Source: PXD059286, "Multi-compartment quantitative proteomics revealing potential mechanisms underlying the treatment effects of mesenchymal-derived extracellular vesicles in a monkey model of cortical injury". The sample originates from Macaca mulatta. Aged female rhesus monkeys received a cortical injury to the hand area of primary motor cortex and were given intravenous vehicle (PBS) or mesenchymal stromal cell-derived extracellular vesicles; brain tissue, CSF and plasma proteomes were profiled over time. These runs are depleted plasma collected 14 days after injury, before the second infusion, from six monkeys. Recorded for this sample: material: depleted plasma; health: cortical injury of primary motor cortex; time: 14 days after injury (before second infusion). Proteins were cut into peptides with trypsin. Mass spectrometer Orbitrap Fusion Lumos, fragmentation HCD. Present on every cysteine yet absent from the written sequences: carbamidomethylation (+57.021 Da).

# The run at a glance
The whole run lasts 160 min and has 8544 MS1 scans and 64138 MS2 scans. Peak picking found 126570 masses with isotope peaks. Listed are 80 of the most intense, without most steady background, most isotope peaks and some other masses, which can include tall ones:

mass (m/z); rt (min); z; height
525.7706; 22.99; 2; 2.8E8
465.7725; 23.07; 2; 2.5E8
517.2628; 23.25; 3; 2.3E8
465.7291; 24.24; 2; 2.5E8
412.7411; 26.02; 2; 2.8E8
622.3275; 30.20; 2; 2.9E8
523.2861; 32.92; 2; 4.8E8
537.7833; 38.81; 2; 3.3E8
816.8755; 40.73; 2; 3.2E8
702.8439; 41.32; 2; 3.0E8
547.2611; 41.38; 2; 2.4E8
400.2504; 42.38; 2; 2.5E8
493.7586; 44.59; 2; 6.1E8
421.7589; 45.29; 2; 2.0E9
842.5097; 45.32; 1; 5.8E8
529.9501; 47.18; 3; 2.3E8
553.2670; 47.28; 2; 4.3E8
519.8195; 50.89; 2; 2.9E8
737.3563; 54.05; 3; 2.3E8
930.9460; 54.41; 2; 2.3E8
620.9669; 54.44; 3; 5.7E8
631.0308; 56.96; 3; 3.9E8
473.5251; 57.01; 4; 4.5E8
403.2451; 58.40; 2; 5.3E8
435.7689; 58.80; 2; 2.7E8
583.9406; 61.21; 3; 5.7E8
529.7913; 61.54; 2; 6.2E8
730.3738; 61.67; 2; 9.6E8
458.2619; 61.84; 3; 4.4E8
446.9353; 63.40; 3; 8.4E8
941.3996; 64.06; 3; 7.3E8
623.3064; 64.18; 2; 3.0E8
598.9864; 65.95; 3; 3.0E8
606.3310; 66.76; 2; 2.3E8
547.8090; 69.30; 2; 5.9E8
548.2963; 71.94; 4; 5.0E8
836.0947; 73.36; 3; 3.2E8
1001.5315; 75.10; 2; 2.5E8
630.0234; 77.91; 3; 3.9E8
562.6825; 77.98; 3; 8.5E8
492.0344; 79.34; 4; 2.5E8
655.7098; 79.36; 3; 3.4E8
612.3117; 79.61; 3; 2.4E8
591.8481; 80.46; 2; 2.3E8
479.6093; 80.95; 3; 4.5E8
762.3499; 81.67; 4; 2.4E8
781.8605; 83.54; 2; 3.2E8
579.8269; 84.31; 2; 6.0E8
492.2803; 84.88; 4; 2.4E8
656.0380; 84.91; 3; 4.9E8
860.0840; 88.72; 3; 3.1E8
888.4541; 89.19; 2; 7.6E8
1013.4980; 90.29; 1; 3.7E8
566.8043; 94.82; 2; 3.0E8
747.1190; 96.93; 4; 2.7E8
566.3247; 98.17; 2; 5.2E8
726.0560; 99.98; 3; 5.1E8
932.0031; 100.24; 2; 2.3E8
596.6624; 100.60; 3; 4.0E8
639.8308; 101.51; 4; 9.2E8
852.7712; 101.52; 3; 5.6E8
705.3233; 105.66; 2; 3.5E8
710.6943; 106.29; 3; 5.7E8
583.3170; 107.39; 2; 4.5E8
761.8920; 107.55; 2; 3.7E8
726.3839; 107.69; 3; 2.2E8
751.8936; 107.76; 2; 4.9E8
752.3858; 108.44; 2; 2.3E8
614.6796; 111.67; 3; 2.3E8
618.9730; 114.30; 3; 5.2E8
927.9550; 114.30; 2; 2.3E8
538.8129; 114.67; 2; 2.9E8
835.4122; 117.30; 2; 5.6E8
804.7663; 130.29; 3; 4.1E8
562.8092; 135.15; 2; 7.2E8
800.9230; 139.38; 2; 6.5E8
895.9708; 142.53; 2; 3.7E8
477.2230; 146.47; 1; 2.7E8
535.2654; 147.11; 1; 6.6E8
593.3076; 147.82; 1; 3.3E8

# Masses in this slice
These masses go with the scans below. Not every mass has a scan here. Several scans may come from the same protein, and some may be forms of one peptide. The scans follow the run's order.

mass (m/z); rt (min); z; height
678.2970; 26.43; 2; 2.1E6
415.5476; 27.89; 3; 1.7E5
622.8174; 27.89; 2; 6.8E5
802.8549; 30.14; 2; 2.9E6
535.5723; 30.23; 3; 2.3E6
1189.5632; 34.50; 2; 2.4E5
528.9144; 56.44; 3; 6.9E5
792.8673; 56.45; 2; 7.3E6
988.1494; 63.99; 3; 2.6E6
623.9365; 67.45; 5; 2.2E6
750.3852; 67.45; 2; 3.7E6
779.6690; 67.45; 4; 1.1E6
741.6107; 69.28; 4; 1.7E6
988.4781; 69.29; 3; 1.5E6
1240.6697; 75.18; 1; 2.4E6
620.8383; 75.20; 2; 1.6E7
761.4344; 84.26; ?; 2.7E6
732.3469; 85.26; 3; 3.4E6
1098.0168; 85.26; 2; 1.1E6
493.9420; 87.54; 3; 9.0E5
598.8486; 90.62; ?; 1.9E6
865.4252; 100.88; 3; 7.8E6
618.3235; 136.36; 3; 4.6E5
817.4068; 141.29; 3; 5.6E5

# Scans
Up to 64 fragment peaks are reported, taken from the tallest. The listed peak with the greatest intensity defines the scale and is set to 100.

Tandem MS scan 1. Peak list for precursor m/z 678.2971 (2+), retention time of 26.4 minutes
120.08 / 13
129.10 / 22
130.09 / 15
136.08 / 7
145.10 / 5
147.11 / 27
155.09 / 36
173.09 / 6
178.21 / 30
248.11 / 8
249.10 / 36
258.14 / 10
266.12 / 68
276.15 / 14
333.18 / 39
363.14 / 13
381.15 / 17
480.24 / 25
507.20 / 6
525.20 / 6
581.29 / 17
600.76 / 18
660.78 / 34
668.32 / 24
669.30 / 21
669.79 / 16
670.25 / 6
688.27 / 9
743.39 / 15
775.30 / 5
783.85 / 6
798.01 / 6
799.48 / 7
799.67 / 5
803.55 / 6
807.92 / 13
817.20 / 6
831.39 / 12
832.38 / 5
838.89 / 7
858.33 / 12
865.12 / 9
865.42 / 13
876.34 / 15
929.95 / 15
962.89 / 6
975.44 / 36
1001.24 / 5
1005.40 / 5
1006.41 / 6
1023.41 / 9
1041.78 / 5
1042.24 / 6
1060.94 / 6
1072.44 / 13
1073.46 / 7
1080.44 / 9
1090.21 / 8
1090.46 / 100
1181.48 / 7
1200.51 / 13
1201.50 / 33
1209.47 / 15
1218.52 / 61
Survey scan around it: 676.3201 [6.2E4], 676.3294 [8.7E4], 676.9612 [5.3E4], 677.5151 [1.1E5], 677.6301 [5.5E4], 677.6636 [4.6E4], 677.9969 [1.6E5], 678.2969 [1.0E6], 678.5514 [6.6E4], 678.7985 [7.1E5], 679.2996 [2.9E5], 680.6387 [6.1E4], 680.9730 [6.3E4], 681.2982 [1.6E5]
Interpreted peaks: immonium F (120.08), y1-H2O+ (129.10), y1-NH3+ (130.09), immonium Y (136.08), y1+ (147.11), b2-H2O+ (248.11), b2-NH3+ (249.10), y2-H2O+ (258.14), b2+ (266.12), y2+ (276.15), y3+ (333.18), b3-H2O+ (363.14), b3+ (381.15), y4+ (480.24), b5-H2O+ (507.20), b5+ (525.20), y5+ (581.29), y11-H2O++ (600.76), y6+ (668.32), precursor-H2O++ (669.30), precursor-NH3++ (669.79), b6-H2O+ (670.25), b6+ (688.27), b7+ (775.30), y7+ (831.39), b8-H2O+ (858.33), b8+ (876.34), y9+ (975.44), b9-H2O+ (1005.40), b9+ (1023.41), b10+ (1080.44), y10+ (1090.46), a11+ (1181.48), y11-H2O+ (1200.51), y11-NH3+ (1201.50), b11+ (1209.47), y11+ (1218.52)
Candidates:
1. HQDGSYSTFGEK [0.99]

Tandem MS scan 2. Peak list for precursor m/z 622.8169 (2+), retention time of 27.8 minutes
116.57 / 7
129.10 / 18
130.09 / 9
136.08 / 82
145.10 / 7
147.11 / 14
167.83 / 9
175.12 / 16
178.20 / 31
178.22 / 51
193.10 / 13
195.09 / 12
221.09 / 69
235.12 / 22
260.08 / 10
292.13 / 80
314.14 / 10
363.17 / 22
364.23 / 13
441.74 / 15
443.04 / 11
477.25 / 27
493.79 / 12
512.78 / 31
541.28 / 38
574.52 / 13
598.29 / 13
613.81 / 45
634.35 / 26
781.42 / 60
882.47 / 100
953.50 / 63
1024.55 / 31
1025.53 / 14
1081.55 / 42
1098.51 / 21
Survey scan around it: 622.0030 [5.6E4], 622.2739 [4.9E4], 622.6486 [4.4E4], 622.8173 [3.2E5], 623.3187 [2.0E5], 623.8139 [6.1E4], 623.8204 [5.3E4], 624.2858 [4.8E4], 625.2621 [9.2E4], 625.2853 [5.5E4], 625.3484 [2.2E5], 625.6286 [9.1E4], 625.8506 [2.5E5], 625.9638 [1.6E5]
Interpreted peaks: y1-H2O+ (129.10), y1-NH3+ (130.09), immonium Y (136.08), y1+ (147.11), a2+ (193.10), b2+ (221.09), b3+ (292.13), b4+ (363.17), y7++ (441.74), y8++ (477.25), y9++ (512.78), y10++ (541.28), precursor-H2O++ (613.81), y5+ (634.35), y6+ (781.42), y7+ (882.47), y8+ (953.50), y9+ (1024.55), y10+ (1081.55), b10+ (1098.51)
Candidates:
1. YGAATFTRTEK [0.99]

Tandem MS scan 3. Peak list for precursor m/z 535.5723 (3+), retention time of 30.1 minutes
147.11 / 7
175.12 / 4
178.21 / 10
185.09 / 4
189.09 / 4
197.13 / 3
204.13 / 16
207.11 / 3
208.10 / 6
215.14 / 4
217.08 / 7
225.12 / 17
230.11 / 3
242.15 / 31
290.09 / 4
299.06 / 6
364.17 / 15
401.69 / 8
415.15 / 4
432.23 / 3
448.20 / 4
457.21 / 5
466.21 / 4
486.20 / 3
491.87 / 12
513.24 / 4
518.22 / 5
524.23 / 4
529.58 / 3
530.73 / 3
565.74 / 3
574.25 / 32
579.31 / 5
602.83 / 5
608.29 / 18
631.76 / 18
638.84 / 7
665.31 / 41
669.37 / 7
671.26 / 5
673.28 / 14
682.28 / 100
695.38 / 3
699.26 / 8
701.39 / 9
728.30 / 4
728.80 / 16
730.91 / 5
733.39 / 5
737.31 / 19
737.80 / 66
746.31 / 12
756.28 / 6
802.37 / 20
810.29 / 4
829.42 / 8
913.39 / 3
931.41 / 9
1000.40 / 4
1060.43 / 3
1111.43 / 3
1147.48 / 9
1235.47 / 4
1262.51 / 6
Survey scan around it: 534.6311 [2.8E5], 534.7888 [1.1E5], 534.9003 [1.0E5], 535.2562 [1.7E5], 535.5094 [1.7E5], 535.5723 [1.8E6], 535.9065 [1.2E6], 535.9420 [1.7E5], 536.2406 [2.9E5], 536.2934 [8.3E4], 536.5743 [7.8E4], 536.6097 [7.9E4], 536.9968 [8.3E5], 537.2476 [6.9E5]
Interpreted peaks: y1+ (147.11), internal-TD-CO (189.09), y2+ (204.13), internal-TD (217.08), b2-NH3+ (225.12), internal-QT (230.11), b2+ (242.15), y3+ (364.17), y7++ (401.69), y8-H2O++ (457.21), y8++ (466.21), y9++ (530.73), y10++ (574.25), y5+ (608.29), y11++ (631.76), y6+ (665.31), y12-H2O++ (673.28), y12++ (682.28), y13-H2O++ (737.31), y13-NH3++ (737.80), y13++ (746.31), y7+ (802.37), y8+ (931.41), y10+ (1147.48), y11+ (1262.51)
Candidates:
1. IQTDSEEHGPFCGK [0.99]

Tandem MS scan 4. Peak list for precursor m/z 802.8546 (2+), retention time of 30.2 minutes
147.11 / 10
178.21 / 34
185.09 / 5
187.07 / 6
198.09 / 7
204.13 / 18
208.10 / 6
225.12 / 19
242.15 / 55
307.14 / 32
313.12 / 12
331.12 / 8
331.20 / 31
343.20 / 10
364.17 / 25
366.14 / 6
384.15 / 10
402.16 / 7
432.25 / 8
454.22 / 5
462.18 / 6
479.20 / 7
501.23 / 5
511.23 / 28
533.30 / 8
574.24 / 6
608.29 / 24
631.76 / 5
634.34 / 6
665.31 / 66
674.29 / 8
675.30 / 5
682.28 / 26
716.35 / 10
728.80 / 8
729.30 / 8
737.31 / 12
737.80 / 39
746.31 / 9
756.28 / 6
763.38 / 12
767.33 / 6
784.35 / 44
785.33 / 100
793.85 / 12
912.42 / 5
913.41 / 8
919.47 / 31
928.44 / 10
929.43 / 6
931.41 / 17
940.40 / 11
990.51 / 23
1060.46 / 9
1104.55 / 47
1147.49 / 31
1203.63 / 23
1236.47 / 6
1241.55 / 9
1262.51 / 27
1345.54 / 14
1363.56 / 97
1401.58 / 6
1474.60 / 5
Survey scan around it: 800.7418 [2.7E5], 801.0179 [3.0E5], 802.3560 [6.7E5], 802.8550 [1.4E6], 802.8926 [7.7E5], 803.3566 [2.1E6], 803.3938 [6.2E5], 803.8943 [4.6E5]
The same neutral mass as scan 3, in a different charge state and at about the same time. The peaks in common include scan 3's y6+, y8+, y10+, y10++, y11+, y11++, y12++ and y13++.
Interpreted peaks: y1+ (147.11), y2+ (204.13), b2-NH3+ (225.12), b2+ (242.15), b3+ (343.20), y3+ (364.17), internal-GPFC (462.18), y4+ (511.23), y10++ (574.24), y5+ (608.29), y11++ (631.76), y6+ (665.31), y12++ (682.28), y13-H2O++ (737.31), y13-NH3++ (737.80), y13++ (746.31), b7-H2O+ (785.33), precursor-H2O++ (793.85), y8-H2O+ (913.41), y8+ (931.41), b8+ (940.40), y9+ (1060.46), y10+ (1147.49), b11+ (1241.55), y11+ (1262.51), y12-H2O+ (1345.54), y12+ (1363.56), b12+ (1401.58), y13-NH3+ (1474.60)
Candidates:
1. IQTDSEEHGPFCGK [0.99]
Further peaks fit a co-eluting peptide: ADGSAVNAGVETTTPSK, charge 2, m/z 802.89; its peaks: b2+ (187.07), b4+ (331.12), y3+ (331.20), b5+ (402.16), y4+ (432.25), b6+ (501.23), y5+ (533.30), y6+ (634.34), y7+ (763.38), y9+ (919.47), y10+ (990.51), y11+ (1104.55), y12+ (1203.63)

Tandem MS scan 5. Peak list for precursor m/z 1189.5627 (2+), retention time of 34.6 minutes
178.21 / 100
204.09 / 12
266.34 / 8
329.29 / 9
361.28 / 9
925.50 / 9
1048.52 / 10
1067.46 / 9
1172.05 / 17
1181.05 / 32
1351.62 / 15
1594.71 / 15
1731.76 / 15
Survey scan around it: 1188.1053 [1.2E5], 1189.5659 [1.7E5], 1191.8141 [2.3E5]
Interpreted peaks: precursor-NH3++ (1181.05), y12+ (1351.62), y14+ (1594.71), y15+ (1731.76)
Candidates:
1. QLNYKHQDGSYSTFGEKYGR [0.60]
2. something else [0.40]

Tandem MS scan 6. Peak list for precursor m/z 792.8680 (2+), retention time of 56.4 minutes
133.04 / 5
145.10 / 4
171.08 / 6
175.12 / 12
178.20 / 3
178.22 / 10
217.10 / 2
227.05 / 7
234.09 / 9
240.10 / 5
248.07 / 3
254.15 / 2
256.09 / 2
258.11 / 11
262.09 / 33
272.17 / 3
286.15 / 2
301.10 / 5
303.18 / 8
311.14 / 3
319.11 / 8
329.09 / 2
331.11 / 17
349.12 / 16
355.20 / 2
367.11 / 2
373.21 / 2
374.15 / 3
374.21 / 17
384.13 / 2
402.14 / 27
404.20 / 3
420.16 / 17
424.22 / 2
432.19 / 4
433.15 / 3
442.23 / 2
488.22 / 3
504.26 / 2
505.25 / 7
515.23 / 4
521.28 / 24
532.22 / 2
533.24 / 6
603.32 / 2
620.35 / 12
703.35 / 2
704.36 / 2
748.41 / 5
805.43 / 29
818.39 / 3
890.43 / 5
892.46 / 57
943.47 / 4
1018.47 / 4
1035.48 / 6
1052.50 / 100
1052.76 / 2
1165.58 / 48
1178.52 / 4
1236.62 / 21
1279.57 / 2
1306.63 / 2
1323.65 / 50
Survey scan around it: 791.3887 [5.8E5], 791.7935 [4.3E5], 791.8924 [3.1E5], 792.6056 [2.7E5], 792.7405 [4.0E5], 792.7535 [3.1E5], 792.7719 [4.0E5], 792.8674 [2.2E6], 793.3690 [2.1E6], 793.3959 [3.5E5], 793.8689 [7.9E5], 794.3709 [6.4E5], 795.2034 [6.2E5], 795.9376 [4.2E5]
Interpreted peaks: immonium C(cam) (133.04), y1+ (175.12), a2+ (234.09), internal-CS (248.07), b2+ (262.09), y2-NH3+ (286.15), internal-CSA-H2O (301.10), y2+ (303.18), internal-CSA (319.11), b3-H2O+ (331.11), b3+ (349.12), y3+ (374.21), b4-H2O+ (402.14), b4+ (420.16), internal-CSAL (432.19), internal-CSGQ (433.15), y4-NH3+ (504.26), a5+ (505.25), b5-H2O+ (515.23), y4+ (521.28), b5+ (533.24), y5+ (620.35), y6+ (748.41), y7+ (805.43), y8+ (892.46), y9-NH3+ (1035.48), y9+ (1052.50), y10+ (1165.58), y11+ (1236.62), y12-NH3+ (1306.63), y12+ (1323.65)
Candidates:
1. TCSALCSGQVFAQR [0.99]

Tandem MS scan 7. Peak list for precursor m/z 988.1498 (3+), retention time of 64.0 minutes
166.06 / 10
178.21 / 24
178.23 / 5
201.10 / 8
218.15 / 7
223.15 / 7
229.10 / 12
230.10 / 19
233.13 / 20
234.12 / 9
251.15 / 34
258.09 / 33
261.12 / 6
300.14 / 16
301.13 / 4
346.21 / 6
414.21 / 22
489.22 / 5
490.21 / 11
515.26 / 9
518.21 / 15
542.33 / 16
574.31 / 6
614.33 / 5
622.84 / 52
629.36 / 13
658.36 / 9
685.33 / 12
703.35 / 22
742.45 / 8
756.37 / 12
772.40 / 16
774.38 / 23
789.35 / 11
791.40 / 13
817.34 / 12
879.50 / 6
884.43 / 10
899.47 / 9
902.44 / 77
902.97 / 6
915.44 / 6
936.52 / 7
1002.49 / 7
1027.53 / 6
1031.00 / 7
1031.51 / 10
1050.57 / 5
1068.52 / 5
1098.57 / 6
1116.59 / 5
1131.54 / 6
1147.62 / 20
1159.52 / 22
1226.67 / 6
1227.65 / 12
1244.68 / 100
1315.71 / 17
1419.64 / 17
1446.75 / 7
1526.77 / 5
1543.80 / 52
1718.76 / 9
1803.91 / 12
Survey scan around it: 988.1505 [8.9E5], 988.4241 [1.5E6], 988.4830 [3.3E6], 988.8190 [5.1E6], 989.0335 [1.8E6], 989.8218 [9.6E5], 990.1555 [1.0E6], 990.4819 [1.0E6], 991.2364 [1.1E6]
Interpreted peaks: internal-PM-CO (201.10), y2+ (218.15), a2+ (223.15), internal-PM (229.10), internal-PC-CO (230.10), internal-PY-CO (233.13), b2+ (251.15), internal-PC (258.09), internal-PY (261.12), internal-PMA (300.14), y3+ (346.21), b3+ (414.21), internal-PYPM (489.22), b4+ (515.26), internal-PCPY (518.21), y5+ (542.33), y11++ (574.31), y12-NH3++ (614.33), y12++ (622.84), y6+ (629.36), y13++ (658.36), b6-H2O+ (685.33), b6+ (703.35), y7+ (742.45), b7-H2O+ (756.37), y15++ (772.40), b7+ (774.38), y8+ (879.50), b8-H2O+ (884.43), b8+ (902.44), y9+ (936.52), y19++ (1031.00), y19++ M+1 (1031.51), y10+ (1050.57), y11+ (1147.62), b10+ (1159.52), y12-H2O+ (1226.67), y12-NH3+ (1227.65), y12+ (1244.68), y13+ (1315.71), b12+ (1419.64), y14+ (1446.75), y15-NH3+ (1526.77), y15+ (1543.80), b15+ (1718.76), y17+ (1803.91)
Candidates:
1. IHYTSTAQPCPYPMAPPNGHLSPVQAK [0.99]

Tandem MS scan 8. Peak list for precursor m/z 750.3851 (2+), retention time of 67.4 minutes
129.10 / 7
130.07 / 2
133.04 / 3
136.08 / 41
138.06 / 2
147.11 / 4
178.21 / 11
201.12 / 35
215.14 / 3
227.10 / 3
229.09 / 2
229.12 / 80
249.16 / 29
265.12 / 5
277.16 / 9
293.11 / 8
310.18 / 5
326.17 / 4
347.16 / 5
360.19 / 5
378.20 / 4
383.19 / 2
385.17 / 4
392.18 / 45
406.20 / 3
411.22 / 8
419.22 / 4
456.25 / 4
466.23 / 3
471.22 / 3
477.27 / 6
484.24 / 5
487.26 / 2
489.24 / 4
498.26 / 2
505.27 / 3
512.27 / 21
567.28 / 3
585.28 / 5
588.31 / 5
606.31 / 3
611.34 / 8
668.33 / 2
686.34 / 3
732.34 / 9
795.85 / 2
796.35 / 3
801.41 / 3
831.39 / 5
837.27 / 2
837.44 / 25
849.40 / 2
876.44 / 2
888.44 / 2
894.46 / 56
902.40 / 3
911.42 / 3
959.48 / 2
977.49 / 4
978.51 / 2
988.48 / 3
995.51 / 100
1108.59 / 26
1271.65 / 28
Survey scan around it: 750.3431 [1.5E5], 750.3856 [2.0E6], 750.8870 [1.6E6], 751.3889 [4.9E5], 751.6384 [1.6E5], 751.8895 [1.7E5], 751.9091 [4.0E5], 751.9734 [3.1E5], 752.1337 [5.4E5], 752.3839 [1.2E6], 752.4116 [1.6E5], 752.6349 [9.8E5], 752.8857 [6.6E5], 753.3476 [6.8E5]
Interpreted peaks: y1-H2O+ (129.10), immonium Y (136.08), y1+ (147.11), a2+ (201.12), internal-IT (215.14), internal-PE (227.10), b2+ (229.12), internal-YI-CO (249.16), internal-TY (265.12), internal-YI (277.16), internal-EY (293.11), y2+ (310.18), internal-PEV (326.17), internal-YIT-H2O (360.19), internal-YIT (378.20), internal-GPEV (383.19), internal-TGPE (385.17), b3+ (392.18), internal-EYI (406.20), y3+ (411.22), y7++ (419.22), a4+ (477.27), y9++ (498.26), b4+ (505.27), y4+ (512.27), b5+ (606.31), y5+ (611.34), y7+ (837.44), y8+ (894.46), y9-H2O+ (977.49), y9+ (995.51), y10+ (1108.59), y11+ (1271.65)
Candidates:
1. VEYITGPEVTTYK [0.99]

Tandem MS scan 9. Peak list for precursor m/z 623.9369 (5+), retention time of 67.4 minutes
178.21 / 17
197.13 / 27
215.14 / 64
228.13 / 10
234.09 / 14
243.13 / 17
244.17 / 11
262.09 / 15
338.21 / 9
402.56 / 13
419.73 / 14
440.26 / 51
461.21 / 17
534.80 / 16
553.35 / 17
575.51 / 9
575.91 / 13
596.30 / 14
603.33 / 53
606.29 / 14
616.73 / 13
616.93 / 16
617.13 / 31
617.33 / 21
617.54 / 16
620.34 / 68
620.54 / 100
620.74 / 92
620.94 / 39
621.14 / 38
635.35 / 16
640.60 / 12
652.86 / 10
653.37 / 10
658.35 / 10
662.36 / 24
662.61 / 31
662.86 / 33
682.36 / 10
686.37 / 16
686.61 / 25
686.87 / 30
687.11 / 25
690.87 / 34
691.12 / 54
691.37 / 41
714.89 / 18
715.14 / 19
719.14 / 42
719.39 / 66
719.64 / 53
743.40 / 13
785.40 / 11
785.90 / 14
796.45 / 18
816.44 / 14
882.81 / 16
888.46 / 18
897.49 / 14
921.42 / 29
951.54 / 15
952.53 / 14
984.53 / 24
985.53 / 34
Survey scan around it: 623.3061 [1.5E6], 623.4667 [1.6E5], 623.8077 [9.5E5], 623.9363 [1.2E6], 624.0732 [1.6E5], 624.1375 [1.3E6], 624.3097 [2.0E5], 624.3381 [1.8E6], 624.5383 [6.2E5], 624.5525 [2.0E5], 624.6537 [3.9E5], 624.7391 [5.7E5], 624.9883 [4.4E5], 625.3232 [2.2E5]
Interpreted peaks: a2+ (215.14), b2+ (243.13), y2+ (244.17), b3-H2O+ (338.21), y9+++ (402.56), y8++ (534.80), y24^5 (575.51), y9++ (603.33), precursor-H2O^5 (620.34), precursor-NH3^5 (620.54), precursor-NH3^5 M+1 (620.74), precursor-NH3^5 M+2 (620.94), precursor-NH3^5 M+3 (621.14), y15+++ (635.35), y10++ (652.86), y10++ M+1 (653.37), b12-NH3++ (662.36), b12-NH3++ M+1 (662.86), b7+ (785.40), y22+++ (882.81), y14++ (888.46)
Candidates:
1. EILNSLDKEAVKEDNLVHWERPQKPK [0.90]
Further peaks fit a co-eluting peptide: CTSTGWIPAPR, charge 2, m/z 623.31; its peaks: b2+ (262.09), y4+ (440.26), y5+ (553.35), y7+ (796.45), y8+ (897.49), y9+ (984.53)

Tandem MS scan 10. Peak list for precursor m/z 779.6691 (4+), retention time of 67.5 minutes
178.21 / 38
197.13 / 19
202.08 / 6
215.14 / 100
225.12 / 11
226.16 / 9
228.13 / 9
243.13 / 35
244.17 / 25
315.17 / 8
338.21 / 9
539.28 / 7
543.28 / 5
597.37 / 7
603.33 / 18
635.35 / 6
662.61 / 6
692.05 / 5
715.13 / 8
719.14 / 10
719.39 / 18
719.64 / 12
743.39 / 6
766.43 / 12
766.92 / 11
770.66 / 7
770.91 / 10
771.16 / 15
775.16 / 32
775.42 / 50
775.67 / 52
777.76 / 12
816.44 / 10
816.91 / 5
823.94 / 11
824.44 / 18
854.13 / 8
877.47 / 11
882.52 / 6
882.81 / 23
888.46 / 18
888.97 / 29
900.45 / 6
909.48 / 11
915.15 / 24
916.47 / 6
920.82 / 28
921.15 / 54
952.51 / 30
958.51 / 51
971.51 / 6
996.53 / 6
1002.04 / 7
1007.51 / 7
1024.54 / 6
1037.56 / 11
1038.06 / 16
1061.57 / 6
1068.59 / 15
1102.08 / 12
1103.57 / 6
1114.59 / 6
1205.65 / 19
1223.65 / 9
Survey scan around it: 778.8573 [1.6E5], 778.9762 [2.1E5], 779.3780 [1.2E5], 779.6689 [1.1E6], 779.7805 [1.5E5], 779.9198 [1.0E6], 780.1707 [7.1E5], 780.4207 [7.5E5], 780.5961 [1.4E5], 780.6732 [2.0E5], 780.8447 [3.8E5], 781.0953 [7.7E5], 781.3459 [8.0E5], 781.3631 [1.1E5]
The same neutral mass as scan 9, at another charge and at about the same time. The peaks in common include scan 9's b2+, y2+, y9++, y14++, y15+++ and y22+++.
Interpreted peaks: internal-NS (202.08), a2+ (215.14), b2-H2O+ (225.12), y2-H2O+ (226.16), internal-LN (228.13), b2+ (243.13), y2+ (244.17), internal-LNS (315.17), b3-H2O+ (338.21), b5-H2O+ (539.28), y5+ (597.37), y9++ (603.33), y15+++ (635.35), y17+++ (692.05), y24++++ (719.14), y24++++ M+1 (719.39), y24++++ M+2 (719.64), y12++ (766.43), precursor-H2O++++ (775.16), precursor-NH3++++ (775.42), precursor-NH3++++ M+1 (775.67), y19+++ (777.76), y13++ (823.94), y13++ M+1 (824.44), y7+ (882.52), y22+++ (882.81), y14++ (888.46), y14++ M+1 (888.97), y23+++ (920.82), y23+++ M+1 (921.15), y15++ (952.51), y24+++ (958.51), y16++ (1002.04), b18++ (1024.54), y17++ (1037.56), y17++ M+1 (1038.06), y8+ (1068.59), y18++ (1102.08), y9+ (1205.65), y20++ (1223.65)
Candidates:
1. EILNSLDKEAVKEDNLVHWERPQKPK [0.99]

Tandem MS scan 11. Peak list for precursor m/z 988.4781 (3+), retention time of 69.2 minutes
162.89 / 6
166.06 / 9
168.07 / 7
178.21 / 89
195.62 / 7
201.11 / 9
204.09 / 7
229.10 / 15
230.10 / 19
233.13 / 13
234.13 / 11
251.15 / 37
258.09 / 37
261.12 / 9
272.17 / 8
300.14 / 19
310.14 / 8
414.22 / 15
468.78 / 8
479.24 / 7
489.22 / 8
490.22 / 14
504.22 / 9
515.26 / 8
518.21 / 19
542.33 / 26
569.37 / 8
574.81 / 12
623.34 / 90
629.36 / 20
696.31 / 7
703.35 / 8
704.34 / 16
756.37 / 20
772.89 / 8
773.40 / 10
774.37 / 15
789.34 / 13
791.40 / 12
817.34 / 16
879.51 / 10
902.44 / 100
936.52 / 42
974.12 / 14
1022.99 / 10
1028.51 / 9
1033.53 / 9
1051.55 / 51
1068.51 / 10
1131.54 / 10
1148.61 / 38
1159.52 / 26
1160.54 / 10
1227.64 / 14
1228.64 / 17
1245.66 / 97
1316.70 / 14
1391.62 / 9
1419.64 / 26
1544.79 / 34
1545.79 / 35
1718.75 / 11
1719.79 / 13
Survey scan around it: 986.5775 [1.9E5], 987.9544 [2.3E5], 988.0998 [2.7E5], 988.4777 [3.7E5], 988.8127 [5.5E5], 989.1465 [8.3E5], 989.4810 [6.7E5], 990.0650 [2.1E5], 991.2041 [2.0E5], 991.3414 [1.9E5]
Against scan 7, the neutral mass is about 0.98 Da heavier. The peaks in common include that scan's b8+, b10+, b12+, b15+, y5+, y6+, y8+ and y9+. Shifted by that mass, divided by the ion's charge: scan 7's y10+ to 1051.55, y11+ to 1148.61, y11++ to 574.81, y12+ to 1245.66, y12++ to 623.34.
Interpreted peaks: internal-PM-CO (201.11), internal-PM (229.10), internal-PC-CO (230.10), internal-PY-CO (233.13), b2+ (251.15), internal-PC (258.09), internal-PY (261.12), internal-PMA (300.14), b3+ (414.22), internal-PYPM (489.22), internal-PPN[Deamidated]GH (504.22), b4+ (515.26), internal-PCPY (518.21), y5+ (542.33), y11++ (574.81), y12++ (623.34), y6+ (629.36), b6+ (703.35), b7-H2O+ (756.37), y8+ (879.51), b8+ (902.44), y9+ (936.52), y19-NH3++ (1022.99), y10-H2O+ (1033.53), y10+ (1051.55), y11+ (1148.61), b10+ (1159.52), y12-H2O+ (1227.64), y12-NH3+ (1228.64), y12+ (1245.66), y13+ (1316.70), b12+ (1419.64), y15+ (1544.79), y15+ M+1 (1545.79), b15+ (1718.75)
Candidates:
1. IHYTSTAQPCPYPMAPPN[Deamidated]GHLSPVQAK [0.98]

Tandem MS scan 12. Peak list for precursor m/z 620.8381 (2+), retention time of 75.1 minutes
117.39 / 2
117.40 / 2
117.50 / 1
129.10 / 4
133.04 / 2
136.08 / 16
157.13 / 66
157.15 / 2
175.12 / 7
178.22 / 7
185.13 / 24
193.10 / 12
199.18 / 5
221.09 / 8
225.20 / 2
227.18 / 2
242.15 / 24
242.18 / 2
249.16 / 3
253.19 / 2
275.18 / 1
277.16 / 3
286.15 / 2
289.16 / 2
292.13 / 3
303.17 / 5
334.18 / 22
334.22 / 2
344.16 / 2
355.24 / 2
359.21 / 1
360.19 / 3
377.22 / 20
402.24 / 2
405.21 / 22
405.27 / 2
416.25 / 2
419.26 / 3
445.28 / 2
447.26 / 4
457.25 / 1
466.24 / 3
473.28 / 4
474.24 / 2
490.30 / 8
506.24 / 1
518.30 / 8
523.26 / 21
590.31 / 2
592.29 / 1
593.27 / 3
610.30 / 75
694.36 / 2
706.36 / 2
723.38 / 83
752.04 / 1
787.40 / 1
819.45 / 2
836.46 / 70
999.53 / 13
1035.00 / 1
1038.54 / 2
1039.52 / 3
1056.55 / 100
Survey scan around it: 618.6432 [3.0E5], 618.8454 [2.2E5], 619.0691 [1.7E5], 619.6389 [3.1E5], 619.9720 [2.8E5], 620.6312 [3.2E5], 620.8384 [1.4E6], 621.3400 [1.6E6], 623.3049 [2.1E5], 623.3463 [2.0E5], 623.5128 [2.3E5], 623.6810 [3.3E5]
Interpreted peaks: immonium Y (136.08), a2+ (157.13), y1+ (175.12), b2+ (185.13), internal-GY-CO (193.10), internal-LI-CO (199.18), internal-GY (221.09), internal-LI (227.18), b3+ (242.15), internal-YL-CO (249.16), internal-YL (277.16), y2-NH3+ (286.15), internal-YQ (292.13), y2+ (303.17), internal-IGY (334.18), a4+ (377.22), b4+ (405.21), internal-IGYL (447.26), y3+ (466.24), a5+ (490.30), y4-NH3+ (506.24), b5+ (518.30), y4+ (523.26), y5-H2O+ (592.29), y5-NH3+ (593.27), y5+ (610.30), y6-NH3+ (706.36), y6+ (723.38), y7+ (836.46), y8+ (999.53), y9-H2O+ (1038.54), y9-NH3+ (1039.52), y9+ (1056.55)
Candidates:
1. AIGYLISGYQR [0.99]

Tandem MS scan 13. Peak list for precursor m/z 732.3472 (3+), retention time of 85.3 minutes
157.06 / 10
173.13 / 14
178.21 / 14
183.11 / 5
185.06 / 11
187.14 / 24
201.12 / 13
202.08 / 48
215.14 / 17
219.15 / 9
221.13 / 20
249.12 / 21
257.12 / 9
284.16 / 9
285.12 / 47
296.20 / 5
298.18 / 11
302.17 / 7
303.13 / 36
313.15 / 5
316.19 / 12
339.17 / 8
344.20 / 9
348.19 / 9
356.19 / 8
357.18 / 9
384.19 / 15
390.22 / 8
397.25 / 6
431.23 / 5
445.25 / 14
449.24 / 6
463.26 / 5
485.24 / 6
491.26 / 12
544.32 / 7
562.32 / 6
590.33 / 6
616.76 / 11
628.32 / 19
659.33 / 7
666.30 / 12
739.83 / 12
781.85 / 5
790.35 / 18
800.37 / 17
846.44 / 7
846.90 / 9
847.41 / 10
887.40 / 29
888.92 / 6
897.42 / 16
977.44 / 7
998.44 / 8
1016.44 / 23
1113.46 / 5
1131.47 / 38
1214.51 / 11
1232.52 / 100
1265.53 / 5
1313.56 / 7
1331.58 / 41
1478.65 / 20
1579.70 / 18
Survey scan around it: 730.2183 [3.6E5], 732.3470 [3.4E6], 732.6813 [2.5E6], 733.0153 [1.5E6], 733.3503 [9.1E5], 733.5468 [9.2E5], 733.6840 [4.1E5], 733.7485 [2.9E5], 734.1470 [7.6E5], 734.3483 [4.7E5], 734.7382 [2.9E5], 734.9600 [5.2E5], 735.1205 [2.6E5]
Interpreted peaks: internal-TV-CO (173.13), internal-TV-H2O (183.11), b2-NH3+ (185.06), internal-TI-CO (187.14), internal-TV (201.12), b2+ (202.08), internal-TI (215.14), internal-TF-CO (221.13), internal-TF (249.12), internal-TVT-H2O (284.16), b3-H2O+ (285.12), internal-TIT-H2O (298.18), internal-TVT (302.17), b3+ (303.13), internal-TIT (316.19), internal-TFV (348.19), b4-H2O+ (384.19), y3+ (390.22), internal-TFVT (449.24), internal-TITF (463.26), b5-H2O+ (485.24), y4+ (491.26), y11++ (616.76), y5+ (628.32), y12++ (666.30), y13++ (739.83), y14-NH3++ (781.85), y14++ (790.35), y7+ (800.37), b8-H2O+ (846.44), y15++ (846.90), b8-NH3+ (847.41), y8+ (887.40), y16-NH3++ (888.92), y16++ (897.42), y9-H2O+ (998.44), y9+ (1016.44), y10-H2O+ (1113.46), y10+ (1131.47), y11-H2O+ (1214.51), y11+ (1232.52), y12-H2O+ (1313.56), y12+ (1331.58), y13+ (1478.65), y14+ (1579.70)
Candidates:
1. SNTVTITFVTDESGDHTGWK [0.99]

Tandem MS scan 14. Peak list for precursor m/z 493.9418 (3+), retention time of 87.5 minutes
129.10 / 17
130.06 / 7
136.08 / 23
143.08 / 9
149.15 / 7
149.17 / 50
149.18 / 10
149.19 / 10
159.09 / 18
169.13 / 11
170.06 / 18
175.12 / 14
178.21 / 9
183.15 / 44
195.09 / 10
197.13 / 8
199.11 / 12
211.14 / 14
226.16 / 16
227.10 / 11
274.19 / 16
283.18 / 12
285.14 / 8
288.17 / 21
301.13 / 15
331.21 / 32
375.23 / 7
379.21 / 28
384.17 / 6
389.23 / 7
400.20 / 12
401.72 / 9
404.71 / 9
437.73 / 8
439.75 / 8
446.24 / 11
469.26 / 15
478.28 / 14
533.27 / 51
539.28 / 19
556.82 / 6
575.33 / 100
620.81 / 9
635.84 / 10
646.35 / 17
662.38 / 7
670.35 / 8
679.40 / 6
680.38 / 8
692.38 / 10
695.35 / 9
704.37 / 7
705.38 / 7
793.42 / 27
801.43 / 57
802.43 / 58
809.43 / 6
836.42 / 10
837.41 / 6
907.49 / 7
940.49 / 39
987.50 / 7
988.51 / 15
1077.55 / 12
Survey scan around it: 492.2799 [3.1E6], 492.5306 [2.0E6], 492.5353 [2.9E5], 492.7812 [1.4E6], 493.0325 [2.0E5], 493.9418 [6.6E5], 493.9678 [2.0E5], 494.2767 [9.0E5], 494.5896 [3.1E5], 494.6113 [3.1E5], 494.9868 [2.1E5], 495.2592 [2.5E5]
Interpreted peaks: immonium W (159.09), y1+ (175.12), a2+ (183.15), b2+ (211.14), internal-GPK (283.18), y5++ (288.17), y3+ (379.21), internal-GPKW (469.26), y4+ (478.28), y5+ (575.33), b6+ (679.40), y6+ (704.37), y7+ (801.43), y7+ M+1 (802.43), y8+ (987.50)
Candidates:
1. PLGPKWPEPVFGR [0.99]

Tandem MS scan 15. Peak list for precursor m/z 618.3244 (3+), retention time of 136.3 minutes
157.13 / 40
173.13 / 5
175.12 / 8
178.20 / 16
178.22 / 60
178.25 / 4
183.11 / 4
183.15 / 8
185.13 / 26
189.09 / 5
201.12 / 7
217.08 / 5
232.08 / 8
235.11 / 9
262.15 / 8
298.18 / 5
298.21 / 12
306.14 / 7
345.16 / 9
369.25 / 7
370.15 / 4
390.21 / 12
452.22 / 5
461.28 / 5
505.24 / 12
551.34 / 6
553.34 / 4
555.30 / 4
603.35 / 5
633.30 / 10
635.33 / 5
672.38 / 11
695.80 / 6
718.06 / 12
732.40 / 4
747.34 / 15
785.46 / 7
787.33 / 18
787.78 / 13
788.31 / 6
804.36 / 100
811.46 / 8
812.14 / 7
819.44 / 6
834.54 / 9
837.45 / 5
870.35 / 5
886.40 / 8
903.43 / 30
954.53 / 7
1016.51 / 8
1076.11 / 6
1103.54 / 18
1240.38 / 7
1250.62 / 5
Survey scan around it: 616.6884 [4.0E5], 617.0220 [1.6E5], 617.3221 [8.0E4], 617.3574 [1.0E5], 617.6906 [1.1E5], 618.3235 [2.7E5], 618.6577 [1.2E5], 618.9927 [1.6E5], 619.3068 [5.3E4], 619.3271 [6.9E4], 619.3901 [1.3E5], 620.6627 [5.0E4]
Interpreted peaks: a2+ (157.13), internal-SL-CO (173.13), y1+ (175.12), internal-SL-H2O (183.11), b2+ (185.13), internal-SL (201.12), internal-AY (235.11), y2+ (262.15), b3+ (298.21), internal-AYA (306.14), b4+ (369.25), y3+ (390.21), y8++ (452.22), y4+ (505.24), b6+ (603.35), y5+ (633.30), y6+ (747.34), y7-NH3+ (787.33), y7+ (804.36), b8-H2O+ (819.44), b8+ (837.45), y8-NH3+ (886.40), y8+ (903.43), y9+ (1016.51), y10+ (1103.54), y11+ (1250.62)
Candidates:
1. ALLAYAFSLVGNQDQSR [0.99]

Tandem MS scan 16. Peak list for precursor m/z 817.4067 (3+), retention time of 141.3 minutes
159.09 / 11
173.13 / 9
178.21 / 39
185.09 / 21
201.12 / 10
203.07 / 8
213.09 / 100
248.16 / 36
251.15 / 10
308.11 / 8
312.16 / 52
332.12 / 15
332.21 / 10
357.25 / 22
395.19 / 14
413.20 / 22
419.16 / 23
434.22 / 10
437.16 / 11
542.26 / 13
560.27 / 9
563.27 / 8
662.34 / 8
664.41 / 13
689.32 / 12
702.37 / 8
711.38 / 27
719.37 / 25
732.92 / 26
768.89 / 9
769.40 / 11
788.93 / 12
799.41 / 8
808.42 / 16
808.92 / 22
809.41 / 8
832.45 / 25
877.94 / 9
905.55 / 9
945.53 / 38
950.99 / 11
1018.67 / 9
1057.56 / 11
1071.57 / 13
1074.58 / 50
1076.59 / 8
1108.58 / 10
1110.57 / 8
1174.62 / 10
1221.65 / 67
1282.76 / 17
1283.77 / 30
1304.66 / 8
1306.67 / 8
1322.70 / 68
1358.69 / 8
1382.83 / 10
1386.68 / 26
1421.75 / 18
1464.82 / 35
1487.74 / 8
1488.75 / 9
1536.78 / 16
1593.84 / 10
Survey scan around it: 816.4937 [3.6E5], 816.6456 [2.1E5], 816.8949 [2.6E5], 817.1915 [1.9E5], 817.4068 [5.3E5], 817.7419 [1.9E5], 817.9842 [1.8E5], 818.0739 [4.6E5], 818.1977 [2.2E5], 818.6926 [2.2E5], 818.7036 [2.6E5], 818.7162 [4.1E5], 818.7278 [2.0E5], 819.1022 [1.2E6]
Interpreted peaks: b2+ (203.07), b3-H2O+ (332.12), y3+ (357.25), b4-H2O+ (419.16), b4+ (437.16), y6+ (664.41), y13++ (732.92), y14-NH3++ (788.93), y8+ (905.55), y16++ (950.99), y13+ (1464.82), y14+ (1593.84)
Candidates:
1. DSFSIFCEPGYELLQGHLPLK [0.90]

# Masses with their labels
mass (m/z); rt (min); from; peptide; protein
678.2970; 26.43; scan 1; HQDGSYSTFGEK; PZP alpha-2-macroglobulin like (A0A1D5QF45)
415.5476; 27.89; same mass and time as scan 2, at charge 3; YGAATFTRTEK; PZP alpha-2-macroglobulin like (A0A1D5QF45)
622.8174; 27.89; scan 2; YGAATFTRTEK; PZP alpha-2-macroglobulin like (A0A1D5QF45)
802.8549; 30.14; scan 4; IQTDSEEHGPFCGK; MASP2
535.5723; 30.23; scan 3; IQTDSEEHGPFCGK; MASP2
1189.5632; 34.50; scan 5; QLNYKHQDGSYSTFGEKYGR (uncertain); PZP alpha-2-macroglobulin like (A0A1D5QF45), if the peptide is right
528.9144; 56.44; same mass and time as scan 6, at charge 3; TCSALCSGQVFAQR; MASP2
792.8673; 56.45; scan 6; TCSALCSGQVFAQR; MASP2
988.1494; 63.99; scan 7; IHYTSTAQPCPYPMAPPNGHLSPVQAK; MASP2
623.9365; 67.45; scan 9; EILNSLDKEAVKEDNLVHWERPQKPK; PZP alpha-2-macroglobulin like (A0A1D5QF45)
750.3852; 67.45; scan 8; VEYITGPEVTTYK; MASP2
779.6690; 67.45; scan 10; EILNSLDKEAVKEDNLVHWERPQKPK; PZP alpha-2-macroglobulin like (A0A1D5QF45)
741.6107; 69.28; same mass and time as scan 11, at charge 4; IHYTSTAQPCPYPMAPPN[Deamidated]GHLSPVQAK; MASP2
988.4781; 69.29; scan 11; IHYTSTAQPCPYPMAPPN[Deamidated]GHLSPVQAK; MASP2
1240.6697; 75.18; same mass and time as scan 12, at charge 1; AIGYLISGYQR; PZP alpha-2-macroglobulin like (A0A1D5QF45)
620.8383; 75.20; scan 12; AIGYLISGYQR; PZP alpha-2-macroglobulin like (A0A1D5QF45)
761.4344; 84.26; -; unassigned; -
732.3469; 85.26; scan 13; SNTVTITFVTDESGDHTGWK; MASP2
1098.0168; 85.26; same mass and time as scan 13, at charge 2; SNTVTITFVTDESGDHTGWK; MASP2
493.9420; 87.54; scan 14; PLGPKWPEPVFGR; MASP2
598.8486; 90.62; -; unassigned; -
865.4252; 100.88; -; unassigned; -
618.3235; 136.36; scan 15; ALLAYAFSLVGNQDQSR; PZP alpha-2-macroglobulin like (A0A1D5QF45)
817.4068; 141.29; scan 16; DSFSIFCEPGYELLQGHLPLK; MASP2

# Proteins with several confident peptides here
- Scans 1, 2, 9, 10, 12 and 15: 5 peptides of PZP alpha-2-macroglobulin like (LOC100430319, A0A1D5QF45). These scans cover residues 1011-1021, 1027-1038, 1155-1197 and 1271-1281 of its 1483 residues. Scan 5 may belong here too.
- Scans 3, 4, 6, 7, 8, 11, 13, 14 and 16: 7 peptides of Mannan-binding lectin serine protease 2 (MASP2, F6SW75). These scans cover residues 17-29, 179-192, 248-261, 271-317, 322-342 and 377-389 of its 686 residues.